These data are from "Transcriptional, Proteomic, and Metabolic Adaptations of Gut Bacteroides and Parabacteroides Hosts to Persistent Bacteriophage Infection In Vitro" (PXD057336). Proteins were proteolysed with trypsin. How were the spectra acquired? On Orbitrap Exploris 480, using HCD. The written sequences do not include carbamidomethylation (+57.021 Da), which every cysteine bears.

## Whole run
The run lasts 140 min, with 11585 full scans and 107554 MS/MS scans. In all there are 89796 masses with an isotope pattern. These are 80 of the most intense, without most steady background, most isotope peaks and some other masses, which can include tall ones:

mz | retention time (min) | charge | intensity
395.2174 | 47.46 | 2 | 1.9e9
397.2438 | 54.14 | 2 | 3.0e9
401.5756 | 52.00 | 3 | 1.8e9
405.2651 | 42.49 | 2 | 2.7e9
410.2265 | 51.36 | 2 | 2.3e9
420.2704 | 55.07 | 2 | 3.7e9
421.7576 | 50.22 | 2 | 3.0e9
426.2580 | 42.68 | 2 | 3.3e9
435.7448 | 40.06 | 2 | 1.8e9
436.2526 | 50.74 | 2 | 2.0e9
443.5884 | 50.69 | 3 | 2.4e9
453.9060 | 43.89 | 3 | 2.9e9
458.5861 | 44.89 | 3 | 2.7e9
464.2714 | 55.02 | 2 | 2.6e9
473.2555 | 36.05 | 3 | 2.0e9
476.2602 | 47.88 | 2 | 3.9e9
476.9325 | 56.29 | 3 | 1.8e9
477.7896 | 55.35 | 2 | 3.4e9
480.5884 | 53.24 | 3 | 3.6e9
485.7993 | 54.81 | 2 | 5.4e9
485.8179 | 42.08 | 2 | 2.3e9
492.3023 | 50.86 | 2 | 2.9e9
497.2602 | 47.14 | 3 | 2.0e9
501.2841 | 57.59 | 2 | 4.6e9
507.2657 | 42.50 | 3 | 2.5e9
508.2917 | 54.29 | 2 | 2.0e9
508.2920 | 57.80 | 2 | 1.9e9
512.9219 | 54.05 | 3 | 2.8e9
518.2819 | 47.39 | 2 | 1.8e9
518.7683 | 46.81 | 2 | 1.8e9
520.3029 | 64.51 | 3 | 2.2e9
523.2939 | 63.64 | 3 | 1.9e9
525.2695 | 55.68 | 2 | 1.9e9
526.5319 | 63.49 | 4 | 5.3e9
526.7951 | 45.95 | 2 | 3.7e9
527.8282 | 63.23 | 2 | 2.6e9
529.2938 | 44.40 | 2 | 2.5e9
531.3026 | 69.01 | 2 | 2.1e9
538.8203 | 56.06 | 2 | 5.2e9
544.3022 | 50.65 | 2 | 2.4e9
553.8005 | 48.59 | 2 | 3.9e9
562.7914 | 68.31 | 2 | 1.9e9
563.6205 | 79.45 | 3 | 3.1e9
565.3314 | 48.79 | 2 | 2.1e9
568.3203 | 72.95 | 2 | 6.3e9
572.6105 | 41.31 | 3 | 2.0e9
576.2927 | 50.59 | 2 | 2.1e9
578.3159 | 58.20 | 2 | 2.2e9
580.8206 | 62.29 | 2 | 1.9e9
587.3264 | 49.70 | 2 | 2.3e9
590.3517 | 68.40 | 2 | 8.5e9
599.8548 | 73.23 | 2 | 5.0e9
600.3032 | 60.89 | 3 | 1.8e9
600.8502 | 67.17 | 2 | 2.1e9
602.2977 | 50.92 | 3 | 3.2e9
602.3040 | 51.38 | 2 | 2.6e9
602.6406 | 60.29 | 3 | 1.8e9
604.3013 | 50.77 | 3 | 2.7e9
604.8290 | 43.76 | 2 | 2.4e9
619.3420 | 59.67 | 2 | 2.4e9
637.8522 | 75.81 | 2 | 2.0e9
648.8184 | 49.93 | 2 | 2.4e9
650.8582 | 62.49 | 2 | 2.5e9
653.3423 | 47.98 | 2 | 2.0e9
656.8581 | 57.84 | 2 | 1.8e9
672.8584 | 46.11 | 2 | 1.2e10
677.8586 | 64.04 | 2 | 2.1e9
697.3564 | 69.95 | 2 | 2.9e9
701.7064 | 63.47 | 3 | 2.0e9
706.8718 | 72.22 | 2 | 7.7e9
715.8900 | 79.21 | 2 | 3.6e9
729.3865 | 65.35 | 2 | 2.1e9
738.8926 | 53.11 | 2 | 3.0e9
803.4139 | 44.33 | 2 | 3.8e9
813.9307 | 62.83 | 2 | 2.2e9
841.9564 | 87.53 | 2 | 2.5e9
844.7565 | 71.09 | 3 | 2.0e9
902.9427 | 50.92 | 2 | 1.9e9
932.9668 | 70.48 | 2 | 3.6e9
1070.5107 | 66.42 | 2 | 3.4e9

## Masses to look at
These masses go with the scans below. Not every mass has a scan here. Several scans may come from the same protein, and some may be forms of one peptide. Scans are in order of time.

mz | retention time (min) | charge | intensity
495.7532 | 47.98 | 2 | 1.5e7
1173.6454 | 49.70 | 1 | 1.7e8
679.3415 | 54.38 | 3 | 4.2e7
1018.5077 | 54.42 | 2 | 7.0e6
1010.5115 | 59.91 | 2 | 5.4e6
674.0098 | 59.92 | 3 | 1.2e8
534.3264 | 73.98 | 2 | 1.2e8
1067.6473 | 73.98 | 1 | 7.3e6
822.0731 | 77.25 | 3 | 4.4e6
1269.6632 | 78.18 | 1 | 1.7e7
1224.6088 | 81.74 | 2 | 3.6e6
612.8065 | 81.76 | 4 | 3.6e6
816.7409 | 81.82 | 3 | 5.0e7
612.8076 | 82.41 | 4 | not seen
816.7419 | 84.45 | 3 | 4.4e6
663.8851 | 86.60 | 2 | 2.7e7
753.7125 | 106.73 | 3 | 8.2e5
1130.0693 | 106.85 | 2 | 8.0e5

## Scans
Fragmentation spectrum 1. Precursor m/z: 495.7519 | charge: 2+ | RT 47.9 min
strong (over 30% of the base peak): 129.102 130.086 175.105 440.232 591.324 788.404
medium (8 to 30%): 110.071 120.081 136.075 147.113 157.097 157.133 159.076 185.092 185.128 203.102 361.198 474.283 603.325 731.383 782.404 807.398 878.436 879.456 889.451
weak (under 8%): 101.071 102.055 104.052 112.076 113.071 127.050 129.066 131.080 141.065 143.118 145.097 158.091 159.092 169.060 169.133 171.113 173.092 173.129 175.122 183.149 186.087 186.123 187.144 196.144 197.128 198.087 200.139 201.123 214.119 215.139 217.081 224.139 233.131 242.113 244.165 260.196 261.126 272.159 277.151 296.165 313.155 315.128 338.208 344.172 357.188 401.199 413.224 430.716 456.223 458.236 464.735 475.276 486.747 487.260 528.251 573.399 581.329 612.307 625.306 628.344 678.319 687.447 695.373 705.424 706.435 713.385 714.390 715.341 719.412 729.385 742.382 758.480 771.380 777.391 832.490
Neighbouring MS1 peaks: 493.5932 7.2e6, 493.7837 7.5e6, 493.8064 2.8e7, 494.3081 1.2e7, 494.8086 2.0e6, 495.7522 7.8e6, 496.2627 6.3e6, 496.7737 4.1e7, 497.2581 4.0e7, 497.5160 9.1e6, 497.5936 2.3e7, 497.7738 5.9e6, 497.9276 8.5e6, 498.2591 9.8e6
Peak annotations: 361.20 y2 +WR, 474.28 y3 +I, 603.33 y4 +E, 731.38 y5 +Q, 788.40 y6 +G, 889.45 y7 +T, 203.10 b2 +TT, 158.09 y1-NH3, 344.17 y2-NH3, 357.19 y5-H2O++, 771.38 y6-NH3, 185.09 b2-H2O, 242.11 b3-H2O, 486.75 prec-H2O++, 315.13 int(GQE), 101.07 imm Q, 102.06 imm E, 159.09 imm W
Top candidate: TTGQEIWR
Posterior probability: 0.99
Could also be: none

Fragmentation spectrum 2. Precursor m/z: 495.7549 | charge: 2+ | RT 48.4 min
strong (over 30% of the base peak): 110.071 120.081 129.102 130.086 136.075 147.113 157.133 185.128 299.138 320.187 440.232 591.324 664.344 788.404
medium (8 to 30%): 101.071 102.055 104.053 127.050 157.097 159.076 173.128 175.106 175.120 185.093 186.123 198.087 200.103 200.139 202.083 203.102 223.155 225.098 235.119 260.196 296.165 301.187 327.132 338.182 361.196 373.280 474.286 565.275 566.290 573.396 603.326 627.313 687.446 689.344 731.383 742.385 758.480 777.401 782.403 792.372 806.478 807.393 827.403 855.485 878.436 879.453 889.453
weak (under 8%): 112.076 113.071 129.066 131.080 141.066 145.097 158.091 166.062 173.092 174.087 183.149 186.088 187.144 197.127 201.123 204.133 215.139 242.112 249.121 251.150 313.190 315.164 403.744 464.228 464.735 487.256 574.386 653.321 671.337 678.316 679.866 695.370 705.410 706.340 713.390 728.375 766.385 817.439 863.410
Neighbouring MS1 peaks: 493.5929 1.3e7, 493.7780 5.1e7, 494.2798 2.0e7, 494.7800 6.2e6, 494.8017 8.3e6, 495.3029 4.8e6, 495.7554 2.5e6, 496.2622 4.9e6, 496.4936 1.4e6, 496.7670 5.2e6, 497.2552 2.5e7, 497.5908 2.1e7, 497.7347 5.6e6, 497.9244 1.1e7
Same precursor as scan 1. The peaks in common include that scan's b2, y2, y3, y4, y5, y6 and y7.
Peak annotations: 175.12 y1 +R, 361.20 y2 +W, 474.29 y3 +I, 603.33 y4 +E, 731.38 y5 +Q, 788.40 y6 +G, 889.45 y7 +T, 203.10 b2 +TT, 158.09 y1-NH3, 185.09 b2-H2O, 242.11 b3-H2O, 175.11 a2, 101.07 imm Q, 102.06 imm E
Top candidate: TTGQEIWR
Posterior probability: 0.90
Could also be: none

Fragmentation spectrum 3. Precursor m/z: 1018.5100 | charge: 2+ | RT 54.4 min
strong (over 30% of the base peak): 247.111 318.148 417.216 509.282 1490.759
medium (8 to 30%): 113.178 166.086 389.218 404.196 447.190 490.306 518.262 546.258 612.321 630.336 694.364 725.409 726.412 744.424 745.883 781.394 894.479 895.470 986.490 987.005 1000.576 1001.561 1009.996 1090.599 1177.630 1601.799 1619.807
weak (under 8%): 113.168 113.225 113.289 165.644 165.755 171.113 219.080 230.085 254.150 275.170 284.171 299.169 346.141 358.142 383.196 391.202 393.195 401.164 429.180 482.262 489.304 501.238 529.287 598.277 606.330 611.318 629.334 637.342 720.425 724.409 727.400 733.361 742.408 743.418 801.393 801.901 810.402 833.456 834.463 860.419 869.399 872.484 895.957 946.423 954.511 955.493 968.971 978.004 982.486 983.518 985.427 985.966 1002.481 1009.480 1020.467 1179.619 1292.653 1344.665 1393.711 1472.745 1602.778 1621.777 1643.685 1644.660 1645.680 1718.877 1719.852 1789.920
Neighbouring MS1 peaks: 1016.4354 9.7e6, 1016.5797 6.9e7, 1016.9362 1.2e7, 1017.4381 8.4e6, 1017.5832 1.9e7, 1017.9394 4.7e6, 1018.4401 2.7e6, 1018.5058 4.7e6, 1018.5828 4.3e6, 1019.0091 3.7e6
Peak annotations: 284.17 y2 +HK, 509.28 y5 +PGA, 637.34 y7 +GA, 694.36 y8 +G, 781.39 y9 +S, 894.48 y10 +L, 1090.60 y12 +PV, 1177.63 y13 +S, 1292.65 y14 +D, 1393.71 y15 +T, 1490.76 y16 +P, 745.88 y16++, 1619.81 y17 +E, 810.40 y17++, 1718.88 y18 +V, 1789.92 y19 +A, 968.97 y20++ +M(ox), 247.11 b2 +VM(ox), 318.15 b3 +A, 417.22 b4 +V, 546.26 b5 +E, 946.42 b9, 1472.75 y16-H2O, 1601.80 y17-H2O, 1602.78 y17-NH3, 801.39 y17-H2O++, 801.90 y17-NH3++, 254.15 b3-CH4SO, 482.26 b5-CH4SO, 518.26 a5, 1010.00 prec-NH3++, 171.11 int(AV), 219.08 int(M(ox)A), 401.16 int(PTDS), 447.19 int(M(ox)AVE)
Top candidate: VM(ox)AVEPTDSPVLSGGAPGAHK
Posterior probability: 0.99
Could also be: none

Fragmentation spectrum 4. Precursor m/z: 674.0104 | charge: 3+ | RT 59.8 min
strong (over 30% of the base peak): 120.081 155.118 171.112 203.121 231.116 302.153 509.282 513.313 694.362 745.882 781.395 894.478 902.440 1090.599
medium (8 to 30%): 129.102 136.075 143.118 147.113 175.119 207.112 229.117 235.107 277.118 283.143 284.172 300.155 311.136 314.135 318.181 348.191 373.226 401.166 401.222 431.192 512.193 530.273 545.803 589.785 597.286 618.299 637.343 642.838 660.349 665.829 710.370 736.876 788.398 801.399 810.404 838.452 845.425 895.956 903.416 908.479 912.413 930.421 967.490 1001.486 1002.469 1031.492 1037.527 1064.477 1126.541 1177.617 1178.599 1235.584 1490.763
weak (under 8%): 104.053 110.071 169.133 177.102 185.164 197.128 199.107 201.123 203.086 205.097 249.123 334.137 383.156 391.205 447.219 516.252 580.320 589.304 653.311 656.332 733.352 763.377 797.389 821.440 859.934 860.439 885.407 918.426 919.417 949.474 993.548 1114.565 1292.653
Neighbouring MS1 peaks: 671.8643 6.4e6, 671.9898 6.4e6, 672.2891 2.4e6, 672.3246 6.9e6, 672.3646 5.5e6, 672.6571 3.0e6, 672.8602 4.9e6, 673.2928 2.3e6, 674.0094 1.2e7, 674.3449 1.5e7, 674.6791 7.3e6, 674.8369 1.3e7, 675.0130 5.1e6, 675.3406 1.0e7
Compared with scan 3, this peptide measures about 16.00 Da lighter. The peaks in common include scan 3's y8, y9, y10, y12, y14, y16, y16++ and y17++. Shifted by that mass: scan 3's b2 to 231.12, b3 to 302.15, b4 to 401.22, b9 to 930.42.
Peak annotations: 147.11 y1 +K, 284.17 y2 +H, 509.28 y5 +PGA, 580.32 y6 +A, 637.34 y7 +G, 694.36 y8 +G, 781.40 y9 +S, 391.21 y9++, 894.48 y10 +L, 993.55 y11 +V, 1090.60 y12 +P, 545.80 y12++, 1292.65 y14 +DS, 1490.76 y16 +PT, 745.88 y16++, 810.40 y17++ +E, 859.93 y18++ +V, 231.12 b2 +VM, 302.15 b3 +A, 401.22 b4 +V, 930.42 b9, 1126.54 b11 +PV, 129.10 y1-H2O, 763.38 y9-H2O, 736.88 y16-H2O++, 801.40 y17-H2O++, 912.41 b9-H2O, 203.12 a2, 373.23 a4, 169.13 int(PV-CO), 197.13 int(PV), 199.11 int(PT), 201.12 int(LS), 203.09 int(MA), 229.12 int(VE), 300.16 int(AVE), 314.14 int(PTD), 401.17 int(PTDS), 431.19 int(MAVE), 597.29 int(PTDSPV), 104.05 imm M, 110.07 imm H, 860.44 y18++ isotope
Top candidate: VMAVEPTDSPVLSGGAPGAHK
Posterior probability: 0.99
Could also be: none
Likely interfering peptide: IGFEGGQM(ox)PIQR/2 at m/z 674.84, with 171.11 b2, 175.12 y1, 318.18 b3, 513.31 y4, 660.35 y5, 845.43 y7, 1031.49 y9, 1235.58 y11

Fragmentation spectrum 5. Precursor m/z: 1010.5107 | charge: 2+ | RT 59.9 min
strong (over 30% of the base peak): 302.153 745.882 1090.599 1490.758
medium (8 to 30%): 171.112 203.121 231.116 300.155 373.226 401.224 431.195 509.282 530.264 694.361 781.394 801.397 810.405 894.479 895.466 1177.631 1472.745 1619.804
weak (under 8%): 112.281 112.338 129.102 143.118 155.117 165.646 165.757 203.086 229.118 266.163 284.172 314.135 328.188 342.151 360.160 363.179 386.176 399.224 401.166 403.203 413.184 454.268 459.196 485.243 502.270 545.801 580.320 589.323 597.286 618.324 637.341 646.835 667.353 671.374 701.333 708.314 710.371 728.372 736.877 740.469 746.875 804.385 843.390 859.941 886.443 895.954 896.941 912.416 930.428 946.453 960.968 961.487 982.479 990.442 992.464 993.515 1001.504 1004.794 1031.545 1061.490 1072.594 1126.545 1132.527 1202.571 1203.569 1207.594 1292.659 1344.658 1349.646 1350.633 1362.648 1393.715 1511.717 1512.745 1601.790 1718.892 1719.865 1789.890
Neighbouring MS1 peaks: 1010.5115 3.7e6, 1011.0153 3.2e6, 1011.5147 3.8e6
Same neutral mass as scan 4, at another charge and at about the same time. The peaks in common include that scan's y10, y12, y12++, y14, y16, y16++, y17++ and y18++.
Peak annotations: 284.17 y2 +HK, 509.28 y5 +PGA, 580.32 y6 +A, 637.34 y7 +G, 694.36 y8 +G, 781.39 y9 +S, 894.48 y10 +L, 1090.60 y12 +PV, 545.80 y12++, 1177.63 y13 +S, 589.32 y13++, 1292.66 y14 +D, 646.84 y14++, 1393.72 y15 +T, 1490.76 y16 +P, 745.88 y16++, 1619.80 y17 +E, 810.41 y17++, 859.94 y18++ +V, 1789.89 y19 +A, 895.47 y19++, 960.97 y20++ +M, 231.12 b2 +VM, 302.15 b3 +A, 401.22 b4 +V, 530.26 b5 +E, 728.37 b7 +PT, 843.39 b8 +D, 930.43 b9 +S, 1126.55 b11 +PV, 129.10 y1-H2O, 266.16 y2-H2O, 1072.59 y12-H2O, 1472.75 y16-H2O, 736.88 y16-H2O++, 1601.79 y17-H2O, 801.40 y17-H2O++, 886.44 y19-H2O++, 912.42 b9-H2O, 203.12 a2, 373.23 a4, 502.27 a5, 1001.50 prec-H2O++, 143.12 int(AV-CO), 171.11 int(AV), 203.09 int(MA), 229.12 int(VE), 300.16 int(AVE), 314.14 int(PTD), 363.18 int(PGAH), 401.17 int(PTDS), 431.20 int(MAVE), 454.27 int(PVLSG), 597.29 int(PTDSPV)
Top candidate: VMAVEPTDSPVLSGGAPGAHK
Posterior probability: 0.99
Could also be: none

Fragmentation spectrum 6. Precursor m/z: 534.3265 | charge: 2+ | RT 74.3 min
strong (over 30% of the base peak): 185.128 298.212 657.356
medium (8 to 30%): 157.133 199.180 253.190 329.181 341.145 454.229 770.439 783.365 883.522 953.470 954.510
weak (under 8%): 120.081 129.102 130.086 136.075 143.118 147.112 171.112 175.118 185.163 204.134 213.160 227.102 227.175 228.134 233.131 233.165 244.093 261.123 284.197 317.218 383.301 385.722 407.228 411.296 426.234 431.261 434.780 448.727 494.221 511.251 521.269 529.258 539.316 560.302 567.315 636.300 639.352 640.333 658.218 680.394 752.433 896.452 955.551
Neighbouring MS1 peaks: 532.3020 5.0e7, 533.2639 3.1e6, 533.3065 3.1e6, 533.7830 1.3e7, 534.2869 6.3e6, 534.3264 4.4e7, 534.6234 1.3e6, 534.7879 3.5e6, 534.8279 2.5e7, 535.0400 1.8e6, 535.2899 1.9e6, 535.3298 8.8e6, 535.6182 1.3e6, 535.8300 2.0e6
Peak annotations: 147.11 y1 +K, 204.13 y2 +G, 317.22 y3 +I, 431.26 y4 +N, 560.30 y5 +E, 657.36 y6 +P, 329.18 y6++, 770.44 y7 +L, 385.72 y7++, 883.52 y8 +L, 185.13 b2 +LA, 298.21 b3 +L, 411.30 b4 +L, 129.10 y1-H2O, 130.09 y1-NH3, 640.33 y6-NH3, 752.43 y7-H2O, 157.13 a2, 383.30 a4, 199.18 int(LL-CO), 227.10 int(PE), 227.18 int(LL), 228.13 int(NI), 244.09 int(EN), 341.15 int(PEN), 454.23 int(LPEN), 511.25 int(PENIG)
Top candidate: LALLPENIGK
Posterior probability: 0.99
Could also be: none
Likely interfering peptide: LGLFDNPYK/2 at m/z 533.78, with 171.11 b2, 284.20 b3, 407.23 y3, 521.27 y4, 636.30 y5, 783.37 y6, 896.45 y7, 953.47 y8

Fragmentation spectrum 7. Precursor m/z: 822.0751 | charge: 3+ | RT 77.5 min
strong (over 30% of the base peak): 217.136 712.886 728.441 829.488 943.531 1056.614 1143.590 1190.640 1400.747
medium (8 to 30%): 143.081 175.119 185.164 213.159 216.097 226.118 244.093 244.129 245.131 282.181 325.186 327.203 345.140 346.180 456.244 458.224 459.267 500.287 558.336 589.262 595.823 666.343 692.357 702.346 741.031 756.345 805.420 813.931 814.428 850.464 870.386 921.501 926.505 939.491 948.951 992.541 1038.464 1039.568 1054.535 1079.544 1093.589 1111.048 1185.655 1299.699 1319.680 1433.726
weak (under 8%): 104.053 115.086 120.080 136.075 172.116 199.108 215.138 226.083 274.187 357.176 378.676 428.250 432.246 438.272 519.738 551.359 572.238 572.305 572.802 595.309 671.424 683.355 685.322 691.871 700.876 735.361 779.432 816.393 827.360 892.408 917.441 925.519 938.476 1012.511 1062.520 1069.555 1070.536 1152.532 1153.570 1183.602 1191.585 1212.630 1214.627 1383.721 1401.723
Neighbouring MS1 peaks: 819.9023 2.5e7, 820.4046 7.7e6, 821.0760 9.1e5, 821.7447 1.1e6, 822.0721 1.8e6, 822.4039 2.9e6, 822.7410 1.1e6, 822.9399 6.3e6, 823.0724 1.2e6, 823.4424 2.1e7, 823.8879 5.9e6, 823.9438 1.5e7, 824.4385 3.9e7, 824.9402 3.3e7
Peak annotations: 175.12 y1 +R, 756.35 y6, 378.68 y6++, 870.39 y7 +N, 1038.46 y9 +PA, 519.74 y9++, 1152.53 y10 +N, 892.41 y15++, 948.95 y16++ +I, 1062.52 y19++ +GAV, 1111.05 y20++ +P, 741.03 y20+++, 143.08 b2 +AA, 244.13 b3 +T, 827.36 y14-NH3++, 226.12 b3-H2O, 115.09 a2, 816.39 prec-NH3+++, 104.05 imm M, 120.08 imm F
Top candidate: AATPGAVILQQFDNPANPAM(ox)HER
Posterior probability: 0.90
Could also be: none

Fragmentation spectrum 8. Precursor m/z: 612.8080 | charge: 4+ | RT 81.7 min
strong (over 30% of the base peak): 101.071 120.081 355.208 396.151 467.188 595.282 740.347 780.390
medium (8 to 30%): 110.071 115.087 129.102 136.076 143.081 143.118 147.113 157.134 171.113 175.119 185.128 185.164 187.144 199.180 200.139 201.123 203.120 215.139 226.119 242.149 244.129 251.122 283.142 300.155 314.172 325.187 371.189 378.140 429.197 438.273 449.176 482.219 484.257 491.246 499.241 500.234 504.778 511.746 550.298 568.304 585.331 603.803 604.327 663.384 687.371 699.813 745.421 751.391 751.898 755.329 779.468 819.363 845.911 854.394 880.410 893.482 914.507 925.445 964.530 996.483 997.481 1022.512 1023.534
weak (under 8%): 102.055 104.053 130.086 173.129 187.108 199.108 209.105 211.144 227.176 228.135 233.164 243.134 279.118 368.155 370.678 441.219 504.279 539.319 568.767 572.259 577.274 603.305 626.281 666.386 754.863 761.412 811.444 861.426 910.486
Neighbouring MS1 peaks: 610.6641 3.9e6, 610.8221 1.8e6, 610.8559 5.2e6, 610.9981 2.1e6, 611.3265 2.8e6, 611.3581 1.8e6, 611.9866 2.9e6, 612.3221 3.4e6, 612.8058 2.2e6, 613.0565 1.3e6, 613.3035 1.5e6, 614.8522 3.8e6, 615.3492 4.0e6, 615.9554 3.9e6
Relative to scan 7, the neutral mass is about 16.00 Da lighter. Recurring here: scan 7's b2, b3 and y1. Shifted by that mass, divided by the ion's charge: scan 7's y6 to 740.35, y6++ to 370.68, y7 to 854.39, y9++ to 511.75.
Peak annotations: 175.12 y1 +R, 441.22 y3 +HE, 572.26 y4 +M, 740.35 y6 +PA, 370.68 y6++, 854.39 y7 +N, 511.75 y9++ +PA, 568.77 y10++ +N, 626.28 y11++ +D, 699.81 y12++ +F, 143.08 b2 +AA, 244.13 b3 +T, 568.30 b7, 755.33 y13-NH3++, 819.36 y14-NH3++, 226.12 b3-H2O, 550.30 b7-H2O, 663.38 b8-H2O, 115.09 a2, 228.14 int(GAV), 283.14 int(NPA), 325.19 int(PGAV), 438.27 int(PGAVI), 101.07 imm Q, 102.06 imm E, 104.05 imm M, 110.07 imm H, 120.08 imm F
Top candidate: AATPGAVILQQFDNPANPAMHER
Posterior probability: 0.99
Could also be: none

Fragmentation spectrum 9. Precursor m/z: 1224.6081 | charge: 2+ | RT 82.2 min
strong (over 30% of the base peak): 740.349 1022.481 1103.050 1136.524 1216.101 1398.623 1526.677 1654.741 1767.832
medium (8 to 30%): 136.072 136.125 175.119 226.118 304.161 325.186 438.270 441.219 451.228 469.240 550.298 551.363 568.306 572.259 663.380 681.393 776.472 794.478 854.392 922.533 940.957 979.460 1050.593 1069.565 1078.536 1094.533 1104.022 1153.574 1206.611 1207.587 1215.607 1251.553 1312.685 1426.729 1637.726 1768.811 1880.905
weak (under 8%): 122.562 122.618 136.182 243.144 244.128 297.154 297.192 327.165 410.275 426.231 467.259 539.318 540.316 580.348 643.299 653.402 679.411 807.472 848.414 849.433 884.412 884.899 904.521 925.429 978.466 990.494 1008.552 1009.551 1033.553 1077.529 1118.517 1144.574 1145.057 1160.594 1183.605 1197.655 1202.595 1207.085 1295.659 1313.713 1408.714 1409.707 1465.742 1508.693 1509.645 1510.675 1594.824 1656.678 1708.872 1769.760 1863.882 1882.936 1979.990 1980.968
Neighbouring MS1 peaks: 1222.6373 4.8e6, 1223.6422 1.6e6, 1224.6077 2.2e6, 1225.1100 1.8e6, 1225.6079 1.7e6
The same neutral mass as scan 8, in a different charge state and at about the same time. Shared peaks include scan 8's b3, b7, y1, y3, y4, y6 and y7.
Peak annotations: 175.12 y1 +R, 304.16 y2 +E, 441.22 y3 +H, 572.26 y4 +M, 643.30 y5 +A, 740.35 y6 +P, 854.39 y7 +N, 925.43 y8 +A, 1022.48 y9 +P, 1136.52 y10 +N, 1251.55 y11 +D, 1398.62 y12 +F, 1526.68 y13 +Q, 1654.74 y14 +Q, 1767.83 y15 +L, 884.41 y15++, 1880.91 y16 +I, 940.96 y16++, 1979.99 y17 +V, 990.49 y17++, 1103.05 y20++ +PGA, 1153.57 y21++ +T, 244.13 b3 +AAT, 469.24 b6 +PGA, 568.31 b7 +V, 681.39 b8 +I, 794.48 b9 +L, 922.53 b10 +Q, 1050.59 b11 +Q, 1197.66 b12 +F, 1312.69 b13 +D, 1426.73 b14 +N, 1594.82 b16 +PA, 1708.87 b17 +N, 1118.52 y10-H2O, 1509.65 y13-NH3, 1637.73 y14-NH3, 1863.88 y16-NH3, 1094.53 y20-NH3++, 1144.57 y21-H2O++, 1145.06 y21-NH3++, 226.12 b3-H2O, 451.23 b6-H2O, 550.30 b7-H2O, 663.38 b8-H2O, 776.47 b9-H2O, 904.52 b10-H2O, 1295.66 b13-NH3, 1408.71 b14-H2O, 1409.71 b14-NH3, 540.32 a7, 653.40 a8, 1215.61 prec-H2O++, 1216.10 prec-NH3++, 325.19 int(PGAV), 327.17 int(ATPG), 438.27 int(PGAVI)
Top candidate: AATPGAVILQQFDNPANPAMHER
Posterior probability: 0.99
Could also be: none

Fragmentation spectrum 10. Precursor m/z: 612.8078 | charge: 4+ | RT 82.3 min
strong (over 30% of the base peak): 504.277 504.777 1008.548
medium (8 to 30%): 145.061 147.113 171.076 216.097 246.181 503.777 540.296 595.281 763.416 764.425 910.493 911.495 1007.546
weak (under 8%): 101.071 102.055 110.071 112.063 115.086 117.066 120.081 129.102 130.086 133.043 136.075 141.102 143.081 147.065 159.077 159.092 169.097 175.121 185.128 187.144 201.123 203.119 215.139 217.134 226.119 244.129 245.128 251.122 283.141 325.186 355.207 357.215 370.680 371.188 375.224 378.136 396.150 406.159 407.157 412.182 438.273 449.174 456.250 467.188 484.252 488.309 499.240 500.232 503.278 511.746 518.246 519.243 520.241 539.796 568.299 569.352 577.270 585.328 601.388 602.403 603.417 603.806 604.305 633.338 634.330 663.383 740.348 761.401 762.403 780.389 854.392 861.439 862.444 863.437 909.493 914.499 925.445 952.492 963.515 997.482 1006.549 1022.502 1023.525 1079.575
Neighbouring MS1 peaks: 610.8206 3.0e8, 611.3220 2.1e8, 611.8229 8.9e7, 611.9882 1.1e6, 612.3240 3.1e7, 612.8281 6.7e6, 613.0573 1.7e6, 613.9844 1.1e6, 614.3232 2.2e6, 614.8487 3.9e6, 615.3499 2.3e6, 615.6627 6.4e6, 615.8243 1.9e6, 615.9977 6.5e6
Same neutral mass as scan 9, in a different charge state and at about the same time. Recurring here: that scan's b3, b7, y1, y6, y7, y8 and y9.
Peak annotations: 175.12 y1 +R, 740.35 y6, 370.68 y6++, 854.39 y7 +N, 925.45 y8 +A, 1022.50 y9 +P, 511.75 y9++, 143.08 b2 +AA, 244.13 b3 +T, 568.30 b7, 226.12 b3-H2O, 663.38 b8-H2O, 115.09 a2, 101.07 imm Q, 102.06 imm E, 110.07 imm H, 120.08 imm F
Top candidate: AATPGAVILQQFDNPANPAMHER
Posterior probability: 0.90
Could also be: none

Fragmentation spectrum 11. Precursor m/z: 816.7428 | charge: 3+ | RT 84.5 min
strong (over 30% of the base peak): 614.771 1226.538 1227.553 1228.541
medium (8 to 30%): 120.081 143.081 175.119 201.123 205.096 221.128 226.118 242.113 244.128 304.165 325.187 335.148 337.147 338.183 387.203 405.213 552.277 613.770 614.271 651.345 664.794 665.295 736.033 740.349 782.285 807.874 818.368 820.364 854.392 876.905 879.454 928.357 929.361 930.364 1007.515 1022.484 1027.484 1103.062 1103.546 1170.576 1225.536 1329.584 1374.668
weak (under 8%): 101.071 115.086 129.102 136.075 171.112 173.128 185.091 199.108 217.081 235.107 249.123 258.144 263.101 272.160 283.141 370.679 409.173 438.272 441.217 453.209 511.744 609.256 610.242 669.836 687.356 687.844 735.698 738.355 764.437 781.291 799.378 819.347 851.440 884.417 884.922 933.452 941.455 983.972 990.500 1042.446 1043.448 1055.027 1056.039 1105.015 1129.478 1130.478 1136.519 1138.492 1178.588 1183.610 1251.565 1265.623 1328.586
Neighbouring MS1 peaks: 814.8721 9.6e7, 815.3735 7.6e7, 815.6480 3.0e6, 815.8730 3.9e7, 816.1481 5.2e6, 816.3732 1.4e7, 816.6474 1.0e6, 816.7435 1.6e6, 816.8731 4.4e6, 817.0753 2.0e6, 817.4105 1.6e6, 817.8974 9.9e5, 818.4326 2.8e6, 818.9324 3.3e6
The same neutral mass as scan 8, in a different charge state, but 3 min later. Recurring here: scan 8's b2, b3, y1, y3, y6, y6++, y7 and y9++.
Peak annotations: 175.12 y1 +R, 304.17 y2 +E, 441.22 y3 +H, 740.35 y6 +PAM, 370.68 y6++, 854.39 y7 +N, 1022.48 y9 +PA, 511.74 y9++, 1136.52 y10 +N, 1251.57 y11 +D, 884.42 y15++, 990.50 y17++ +VI, 1103.06 y20++ +PGA, 735.70 y20+++, 143.08 b2 +AA, 244.13 b3 +T, 819.35 y14-NH3++, 226.12 b3-H2O, 115.09 a2, 101.07 imm Q, 120.08 imm F, 736.03 y20+++ isotope, 884.92 y15++ isotope
Top candidate: AATPGAVILQQFDNPANPAMHER
Posterior probability: 0.99
Could also be: none

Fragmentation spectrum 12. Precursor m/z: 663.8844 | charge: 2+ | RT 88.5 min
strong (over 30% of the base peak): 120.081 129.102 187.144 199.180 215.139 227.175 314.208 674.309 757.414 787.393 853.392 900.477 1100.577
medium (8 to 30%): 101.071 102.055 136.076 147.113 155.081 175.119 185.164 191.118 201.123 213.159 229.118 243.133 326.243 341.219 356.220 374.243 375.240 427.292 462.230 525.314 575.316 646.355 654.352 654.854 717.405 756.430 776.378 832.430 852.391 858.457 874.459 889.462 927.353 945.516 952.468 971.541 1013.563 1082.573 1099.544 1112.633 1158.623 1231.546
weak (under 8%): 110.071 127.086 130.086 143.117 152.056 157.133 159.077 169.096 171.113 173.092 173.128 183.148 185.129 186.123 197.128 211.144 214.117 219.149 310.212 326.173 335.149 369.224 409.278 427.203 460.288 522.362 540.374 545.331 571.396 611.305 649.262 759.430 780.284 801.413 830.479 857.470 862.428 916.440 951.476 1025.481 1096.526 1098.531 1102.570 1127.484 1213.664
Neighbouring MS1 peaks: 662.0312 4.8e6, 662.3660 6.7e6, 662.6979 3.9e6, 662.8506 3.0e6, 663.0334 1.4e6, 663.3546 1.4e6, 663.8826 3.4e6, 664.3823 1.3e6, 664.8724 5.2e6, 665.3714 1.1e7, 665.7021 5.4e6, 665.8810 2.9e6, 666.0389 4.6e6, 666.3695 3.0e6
Peak annotations: 175.12 y1 +R, 462.23 y4 +TGE, 674.31 y6 +PD, 787.39 y7 +L, 900.48 y8 +L, 1013.56 y9 +I, 1112.63 y10 +V, 215.14 b2 +TI, 314.21 b3 +V, 427.29 b4 +I, 540.37 b5 +L, 197.13 b2-H2O, 409.28 b4-H2O, 522.36 b5-H2O, 187.14 a2, 326.17 int(LPD), 326.24 int(IVI), 102.06 imm E
Top candidate: TIVILLPDTGER
Posterior probability: 0.99
Could also be: none

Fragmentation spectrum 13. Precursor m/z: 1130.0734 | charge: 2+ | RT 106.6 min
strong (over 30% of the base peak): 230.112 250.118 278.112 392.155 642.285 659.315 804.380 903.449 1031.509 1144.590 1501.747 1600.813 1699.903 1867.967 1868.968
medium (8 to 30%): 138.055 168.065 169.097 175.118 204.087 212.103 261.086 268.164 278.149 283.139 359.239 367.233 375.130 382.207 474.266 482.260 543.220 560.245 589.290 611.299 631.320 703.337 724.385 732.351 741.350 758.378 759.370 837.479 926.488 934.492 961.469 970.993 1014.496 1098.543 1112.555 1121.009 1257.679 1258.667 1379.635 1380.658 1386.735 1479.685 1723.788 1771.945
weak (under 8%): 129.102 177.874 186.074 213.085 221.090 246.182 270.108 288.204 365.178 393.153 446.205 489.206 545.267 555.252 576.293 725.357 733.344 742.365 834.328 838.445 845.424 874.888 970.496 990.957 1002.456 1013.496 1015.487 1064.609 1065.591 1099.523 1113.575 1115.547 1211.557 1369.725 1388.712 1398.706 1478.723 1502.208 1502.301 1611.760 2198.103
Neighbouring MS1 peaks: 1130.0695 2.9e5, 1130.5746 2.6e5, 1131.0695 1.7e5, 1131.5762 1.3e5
Peak annotations: 175.12 y1 +R, 288.20 y2 +I, 359.24 y3 +A, 474.27 y4 +D, 589.29 y5 +D, 703.34 y6 +N, 804.38 y7 +T, 903.45 y8 +V, 1031.51 y9 +Q, 1144.59 y10 +L, 1257.68 y11 +I, 1386.74 y12 +E, 1501.75 y13 +D, 1600.81 y14 +V, 1699.90 y15 +V, 1867.97 y17 +PA, 934.49 y17++, 278.11 b2 +NY, 392.16 b3 +N, 489.21 b4 +P, 560.25 b5 +A, 659.32 b6 +V, 758.38 b7 +V, 1002.46 b9 +DE, 1115.55 b10 +I, 1013.50 y9-H2O, 1014.50 y9-NH3, 742.37 y13-H2O++, 261.09 b2-NH3, 375.13 b3-NH3, 543.22 b5-NH3, 642.29 b6-NH3, 741.35 b7-NH3, 250.12 a2, 631.32 a6, 169.10 int(PA), 212.10 int(NP), 268.16 int(PAV), 283.14 int(NPA), 367.23 int(PAVV), 382.21 int(NPAV), 446.21 int(YNPA), 482.26 int(PAVVD), 611.30 int(PAVVDE), 1868.97 y17 isotope
Top candidate: NYNPAVVDEILQVTNDDAIR
Posterior probability: 0.90
Could also be: none

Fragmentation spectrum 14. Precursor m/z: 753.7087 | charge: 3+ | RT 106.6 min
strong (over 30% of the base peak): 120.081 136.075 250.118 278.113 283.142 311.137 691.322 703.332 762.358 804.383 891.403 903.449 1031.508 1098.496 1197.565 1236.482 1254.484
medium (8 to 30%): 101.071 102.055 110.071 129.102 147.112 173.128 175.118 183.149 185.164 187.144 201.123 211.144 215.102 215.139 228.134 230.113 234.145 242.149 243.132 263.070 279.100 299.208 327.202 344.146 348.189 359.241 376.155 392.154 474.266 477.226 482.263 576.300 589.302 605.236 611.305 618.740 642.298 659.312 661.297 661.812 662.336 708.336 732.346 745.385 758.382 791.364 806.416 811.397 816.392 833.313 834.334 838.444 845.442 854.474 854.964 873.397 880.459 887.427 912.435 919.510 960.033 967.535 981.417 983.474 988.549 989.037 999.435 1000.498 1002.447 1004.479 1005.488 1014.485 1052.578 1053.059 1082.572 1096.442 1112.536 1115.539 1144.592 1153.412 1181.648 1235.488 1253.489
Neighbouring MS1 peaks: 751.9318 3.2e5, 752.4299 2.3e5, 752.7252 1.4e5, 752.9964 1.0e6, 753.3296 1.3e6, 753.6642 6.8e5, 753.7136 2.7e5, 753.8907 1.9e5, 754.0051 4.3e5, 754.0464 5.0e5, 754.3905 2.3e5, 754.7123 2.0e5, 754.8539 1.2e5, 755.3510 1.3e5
Same neutral mass as scan 13, in a different charge state and at about the same time. Shared peaks include scan 13's y1, y3, y4, y6, y7, y8, y9 and y10.
Peak annotations: 175.12 y1 +R, 359.24 y3 +AI, 474.27 y4 +D, 703.33 y6 +ND, 804.38 y7 +T, 903.45 y8 +V, 1031.51 y9 +Q, 1144.59 y10 +L, 278.11 b2 +NY, 392.15 b3 +N, 659.31 b6 +PAV, 758.38 b7 +V, 873.40 b8 +D, 1002.45 b9 +E, 1115.54 b10 +I, 1014.49 y9-NH3, 1098.50 b10-NH3, 250.12 a2, 344.15 int(VDE), 482.26 int(PAVVD), 611.31 int(PAVVDE), 101.07 imm Q, 102.06 imm E, 136.08 imm Y
Top candidate: NYNPAVVDEILQVTNDDAIR
Posterior probability: 0.99
Could also be: none
Likely interfering peptide: YDTMHGQFDGTIEADVENSK/3 at m/z 753.00, with 147.11 y1, 234.15 y2, 348.19 y3, 477.23 y4, 576.30 y5, 691.32 y6, 762.36 y7, 891.40 y8, 1253.49 b11

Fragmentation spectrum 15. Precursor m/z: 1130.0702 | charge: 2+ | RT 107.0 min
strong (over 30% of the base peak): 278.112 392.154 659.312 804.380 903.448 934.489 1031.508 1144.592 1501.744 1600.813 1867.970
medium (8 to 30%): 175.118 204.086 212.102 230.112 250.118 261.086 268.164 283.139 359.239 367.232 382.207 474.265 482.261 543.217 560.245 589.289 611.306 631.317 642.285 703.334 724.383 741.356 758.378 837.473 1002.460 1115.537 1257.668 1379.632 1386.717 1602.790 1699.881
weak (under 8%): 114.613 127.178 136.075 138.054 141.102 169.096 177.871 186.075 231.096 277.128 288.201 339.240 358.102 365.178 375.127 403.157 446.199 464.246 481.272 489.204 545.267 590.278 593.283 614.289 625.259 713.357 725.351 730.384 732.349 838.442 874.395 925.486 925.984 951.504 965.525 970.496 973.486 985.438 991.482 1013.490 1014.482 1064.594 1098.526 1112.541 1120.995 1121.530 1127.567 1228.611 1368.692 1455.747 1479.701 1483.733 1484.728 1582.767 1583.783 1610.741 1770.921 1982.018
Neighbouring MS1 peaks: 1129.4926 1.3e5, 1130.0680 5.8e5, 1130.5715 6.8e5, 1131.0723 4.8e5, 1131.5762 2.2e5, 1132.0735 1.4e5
The same precursor as scan 13 and at about the same time. Shared peaks include that scan's y10, y11, y12, y13, y14, y15, y17 and y17++.
Peak annotations: 175.12 y1 +R, 288.20 y2 +I, 359.24 y3 +A, 474.27 y4 +D, 589.29 y5 +D, 703.33 y6 +N, 804.38 y7 +T, 903.45 y8 +V, 1031.51 y9 +Q, 1144.59 y10 +L, 1257.67 y11 +I, 1386.72 y12 +E, 1501.74 y13 +D, 1600.81 y14 +V, 1699.88 y15 +V, 1770.92 y16 +A, 1867.97 y17 +P, 934.49 y17++, 1982.02 y18 +N, 278.11 b2 +NY, 392.15 b3 +N, 489.20 b4 +P, 560.25 b5 +A, 659.31 b6 +V, 758.38 b7 +V, 1115.54 b10 +DEI, 1228.61 b11 +L, 1455.75 b13 +QV, 1013.49 y9-H2O, 1014.48 y9-NH3, 1127.57 y10-NH3, 1483.73 y13-H2O, 1484.73 y13-NH3, 1583.78 y14-NH3, 925.49 y17-H2O++, 925.98 y17-NH3++, 261.09 b2-NH3, 375.13 b3-NH3, 543.22 b5-NH3, 642.29 b6-NH3, 741.36 b7-NH3, 250.12 a2, 631.32 a6, 730.38 a7, 141.10 int(PA-CO), 169.10 int(PA), 212.10 int(NP), 268.16 int(PAV), 283.14 int(NPA), 367.23 int(PAVV), 382.21 int(NPAV), 446.20 int(YNPA), 482.26 int(PAVVD), 611.31 int(PAVVDE), 136.08 imm Y
Top candidate: NYNPAVVDEILQVTNDDAIR
Posterior probability: 0.99
Could also be: none

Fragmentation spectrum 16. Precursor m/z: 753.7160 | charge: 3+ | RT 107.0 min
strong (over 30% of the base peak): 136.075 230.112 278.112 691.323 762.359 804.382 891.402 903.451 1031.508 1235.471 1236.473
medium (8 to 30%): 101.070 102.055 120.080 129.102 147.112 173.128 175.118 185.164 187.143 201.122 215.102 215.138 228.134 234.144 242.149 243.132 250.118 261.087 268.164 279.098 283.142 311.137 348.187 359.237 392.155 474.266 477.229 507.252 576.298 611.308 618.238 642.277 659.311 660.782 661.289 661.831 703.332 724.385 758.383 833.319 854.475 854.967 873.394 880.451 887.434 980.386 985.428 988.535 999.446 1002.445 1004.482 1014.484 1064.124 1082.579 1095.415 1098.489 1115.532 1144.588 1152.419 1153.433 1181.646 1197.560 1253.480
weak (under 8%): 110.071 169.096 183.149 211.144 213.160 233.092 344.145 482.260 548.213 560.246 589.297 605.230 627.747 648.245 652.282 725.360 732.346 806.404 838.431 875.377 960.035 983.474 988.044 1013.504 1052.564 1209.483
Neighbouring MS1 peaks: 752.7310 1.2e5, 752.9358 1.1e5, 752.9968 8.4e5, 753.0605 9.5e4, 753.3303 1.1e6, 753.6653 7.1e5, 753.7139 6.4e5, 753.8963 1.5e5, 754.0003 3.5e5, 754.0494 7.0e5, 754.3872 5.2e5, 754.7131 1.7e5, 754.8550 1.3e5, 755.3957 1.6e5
Same neutral mass as scan 15, at another charge and at about the same time. The peaks in common include scan 15's y3, y4, y5, y6, y7, y8, y9 and y10.
Peak annotations: 175.12 y1 +R, 359.24 y3 +AI, 474.27 y4 +D, 589.30 y5 +D, 703.33 y6 +N, 804.38 y7 +T, 903.45 y8 +V, 1031.51 y9 +Q, 1144.59 y10 +L, 278.11 b2 +NY, 392.16 b3 +N, 560.25 b5 +PA, 659.31 b6 +V, 758.38 b7 +V, 873.39 b8 +D, 1002.45 b9 +E, 1115.53 b10 +I, 1013.50 y9-H2O, 1014.48 y9-NH3, 507.25 y9-H2O++, 261.09 b2-NH3, 642.28 b6-NH3, 985.43 b9-NH3, 1098.49 b10-NH3, 250.12 a2, 268.16 int(PAV), 344.15 int(VDE), 482.26 int(PAVVD), 101.07 imm Q, 102.06 imm E, 136.08 imm Y
Top candidate: NYNPAVVDEILQVTNDDAIR
Posterior probability: 0.99
Could also be: none
Likely interfering peptide: YDTMHGQFDGTIEADVENSK/3 at m/z 753.00, with 147.11 y1, 234.14 y2, 279.10 b2, 348.19 y3, 477.23 y4, 576.30 y5, 648.25 b5, 691.32 y6, 762.36 y7, 833.32 b7, 891.40 y8, 980.39 b8, 1004.48 y9, 1095.42 b9, 1253.48 b11

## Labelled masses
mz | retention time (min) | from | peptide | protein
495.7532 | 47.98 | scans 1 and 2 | TTGQEIWR | cysK
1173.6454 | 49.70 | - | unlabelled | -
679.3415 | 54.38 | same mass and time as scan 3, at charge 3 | VM(ox)AVEPTDSPVLSGGAPGAHK | cysK
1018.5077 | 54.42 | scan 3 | VM(ox)AVEPTDSPVLSGGAPGAHK | cysK
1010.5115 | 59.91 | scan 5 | VMAVEPTDSPVLSGGAPGAHK | cysK
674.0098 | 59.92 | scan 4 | VMAVEPTDSPVLSGGAPGAHK | cysK
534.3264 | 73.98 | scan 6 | LALLPENIGK | cysK
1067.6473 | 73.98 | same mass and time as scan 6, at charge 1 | LALLPENIGK | cysK
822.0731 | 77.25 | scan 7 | AATPGAVILQQFDNPANPAM(ox)HER | cysK
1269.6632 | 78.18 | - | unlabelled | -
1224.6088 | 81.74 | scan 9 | AATPGAVILQQFDNPANPAMHER | cysK
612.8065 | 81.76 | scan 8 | AATPGAVILQQFDNPANPAMHER | cysK
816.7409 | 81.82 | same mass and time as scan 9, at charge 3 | AATPGAVILQQFDNPANPAMHER | cysK
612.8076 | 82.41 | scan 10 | AATPGAVILQQFDNPANPAMHER | cysK
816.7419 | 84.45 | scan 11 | AATPGAVILQQFDNPANPAMHER | cysK
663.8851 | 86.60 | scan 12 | TIVILLPDTGER | cysK
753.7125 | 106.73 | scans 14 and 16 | NYNPAVVDEILQVTNDDAIR | cysK
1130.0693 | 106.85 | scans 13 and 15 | NYNPAVVDEILQVTNDDAIR | cysK

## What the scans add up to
- Scans 1, 2, 3, 4, 5, 6, 7, 8, 9, 10, 11, 12, 13, 14, 15 and 16: 6 peptides of Cysteine synthase (cysK, A0A412P770, Bacteroides intestinalis). These scans cover residues 137-167, 202-222, 234-253 and 280-301 of its 315 residues.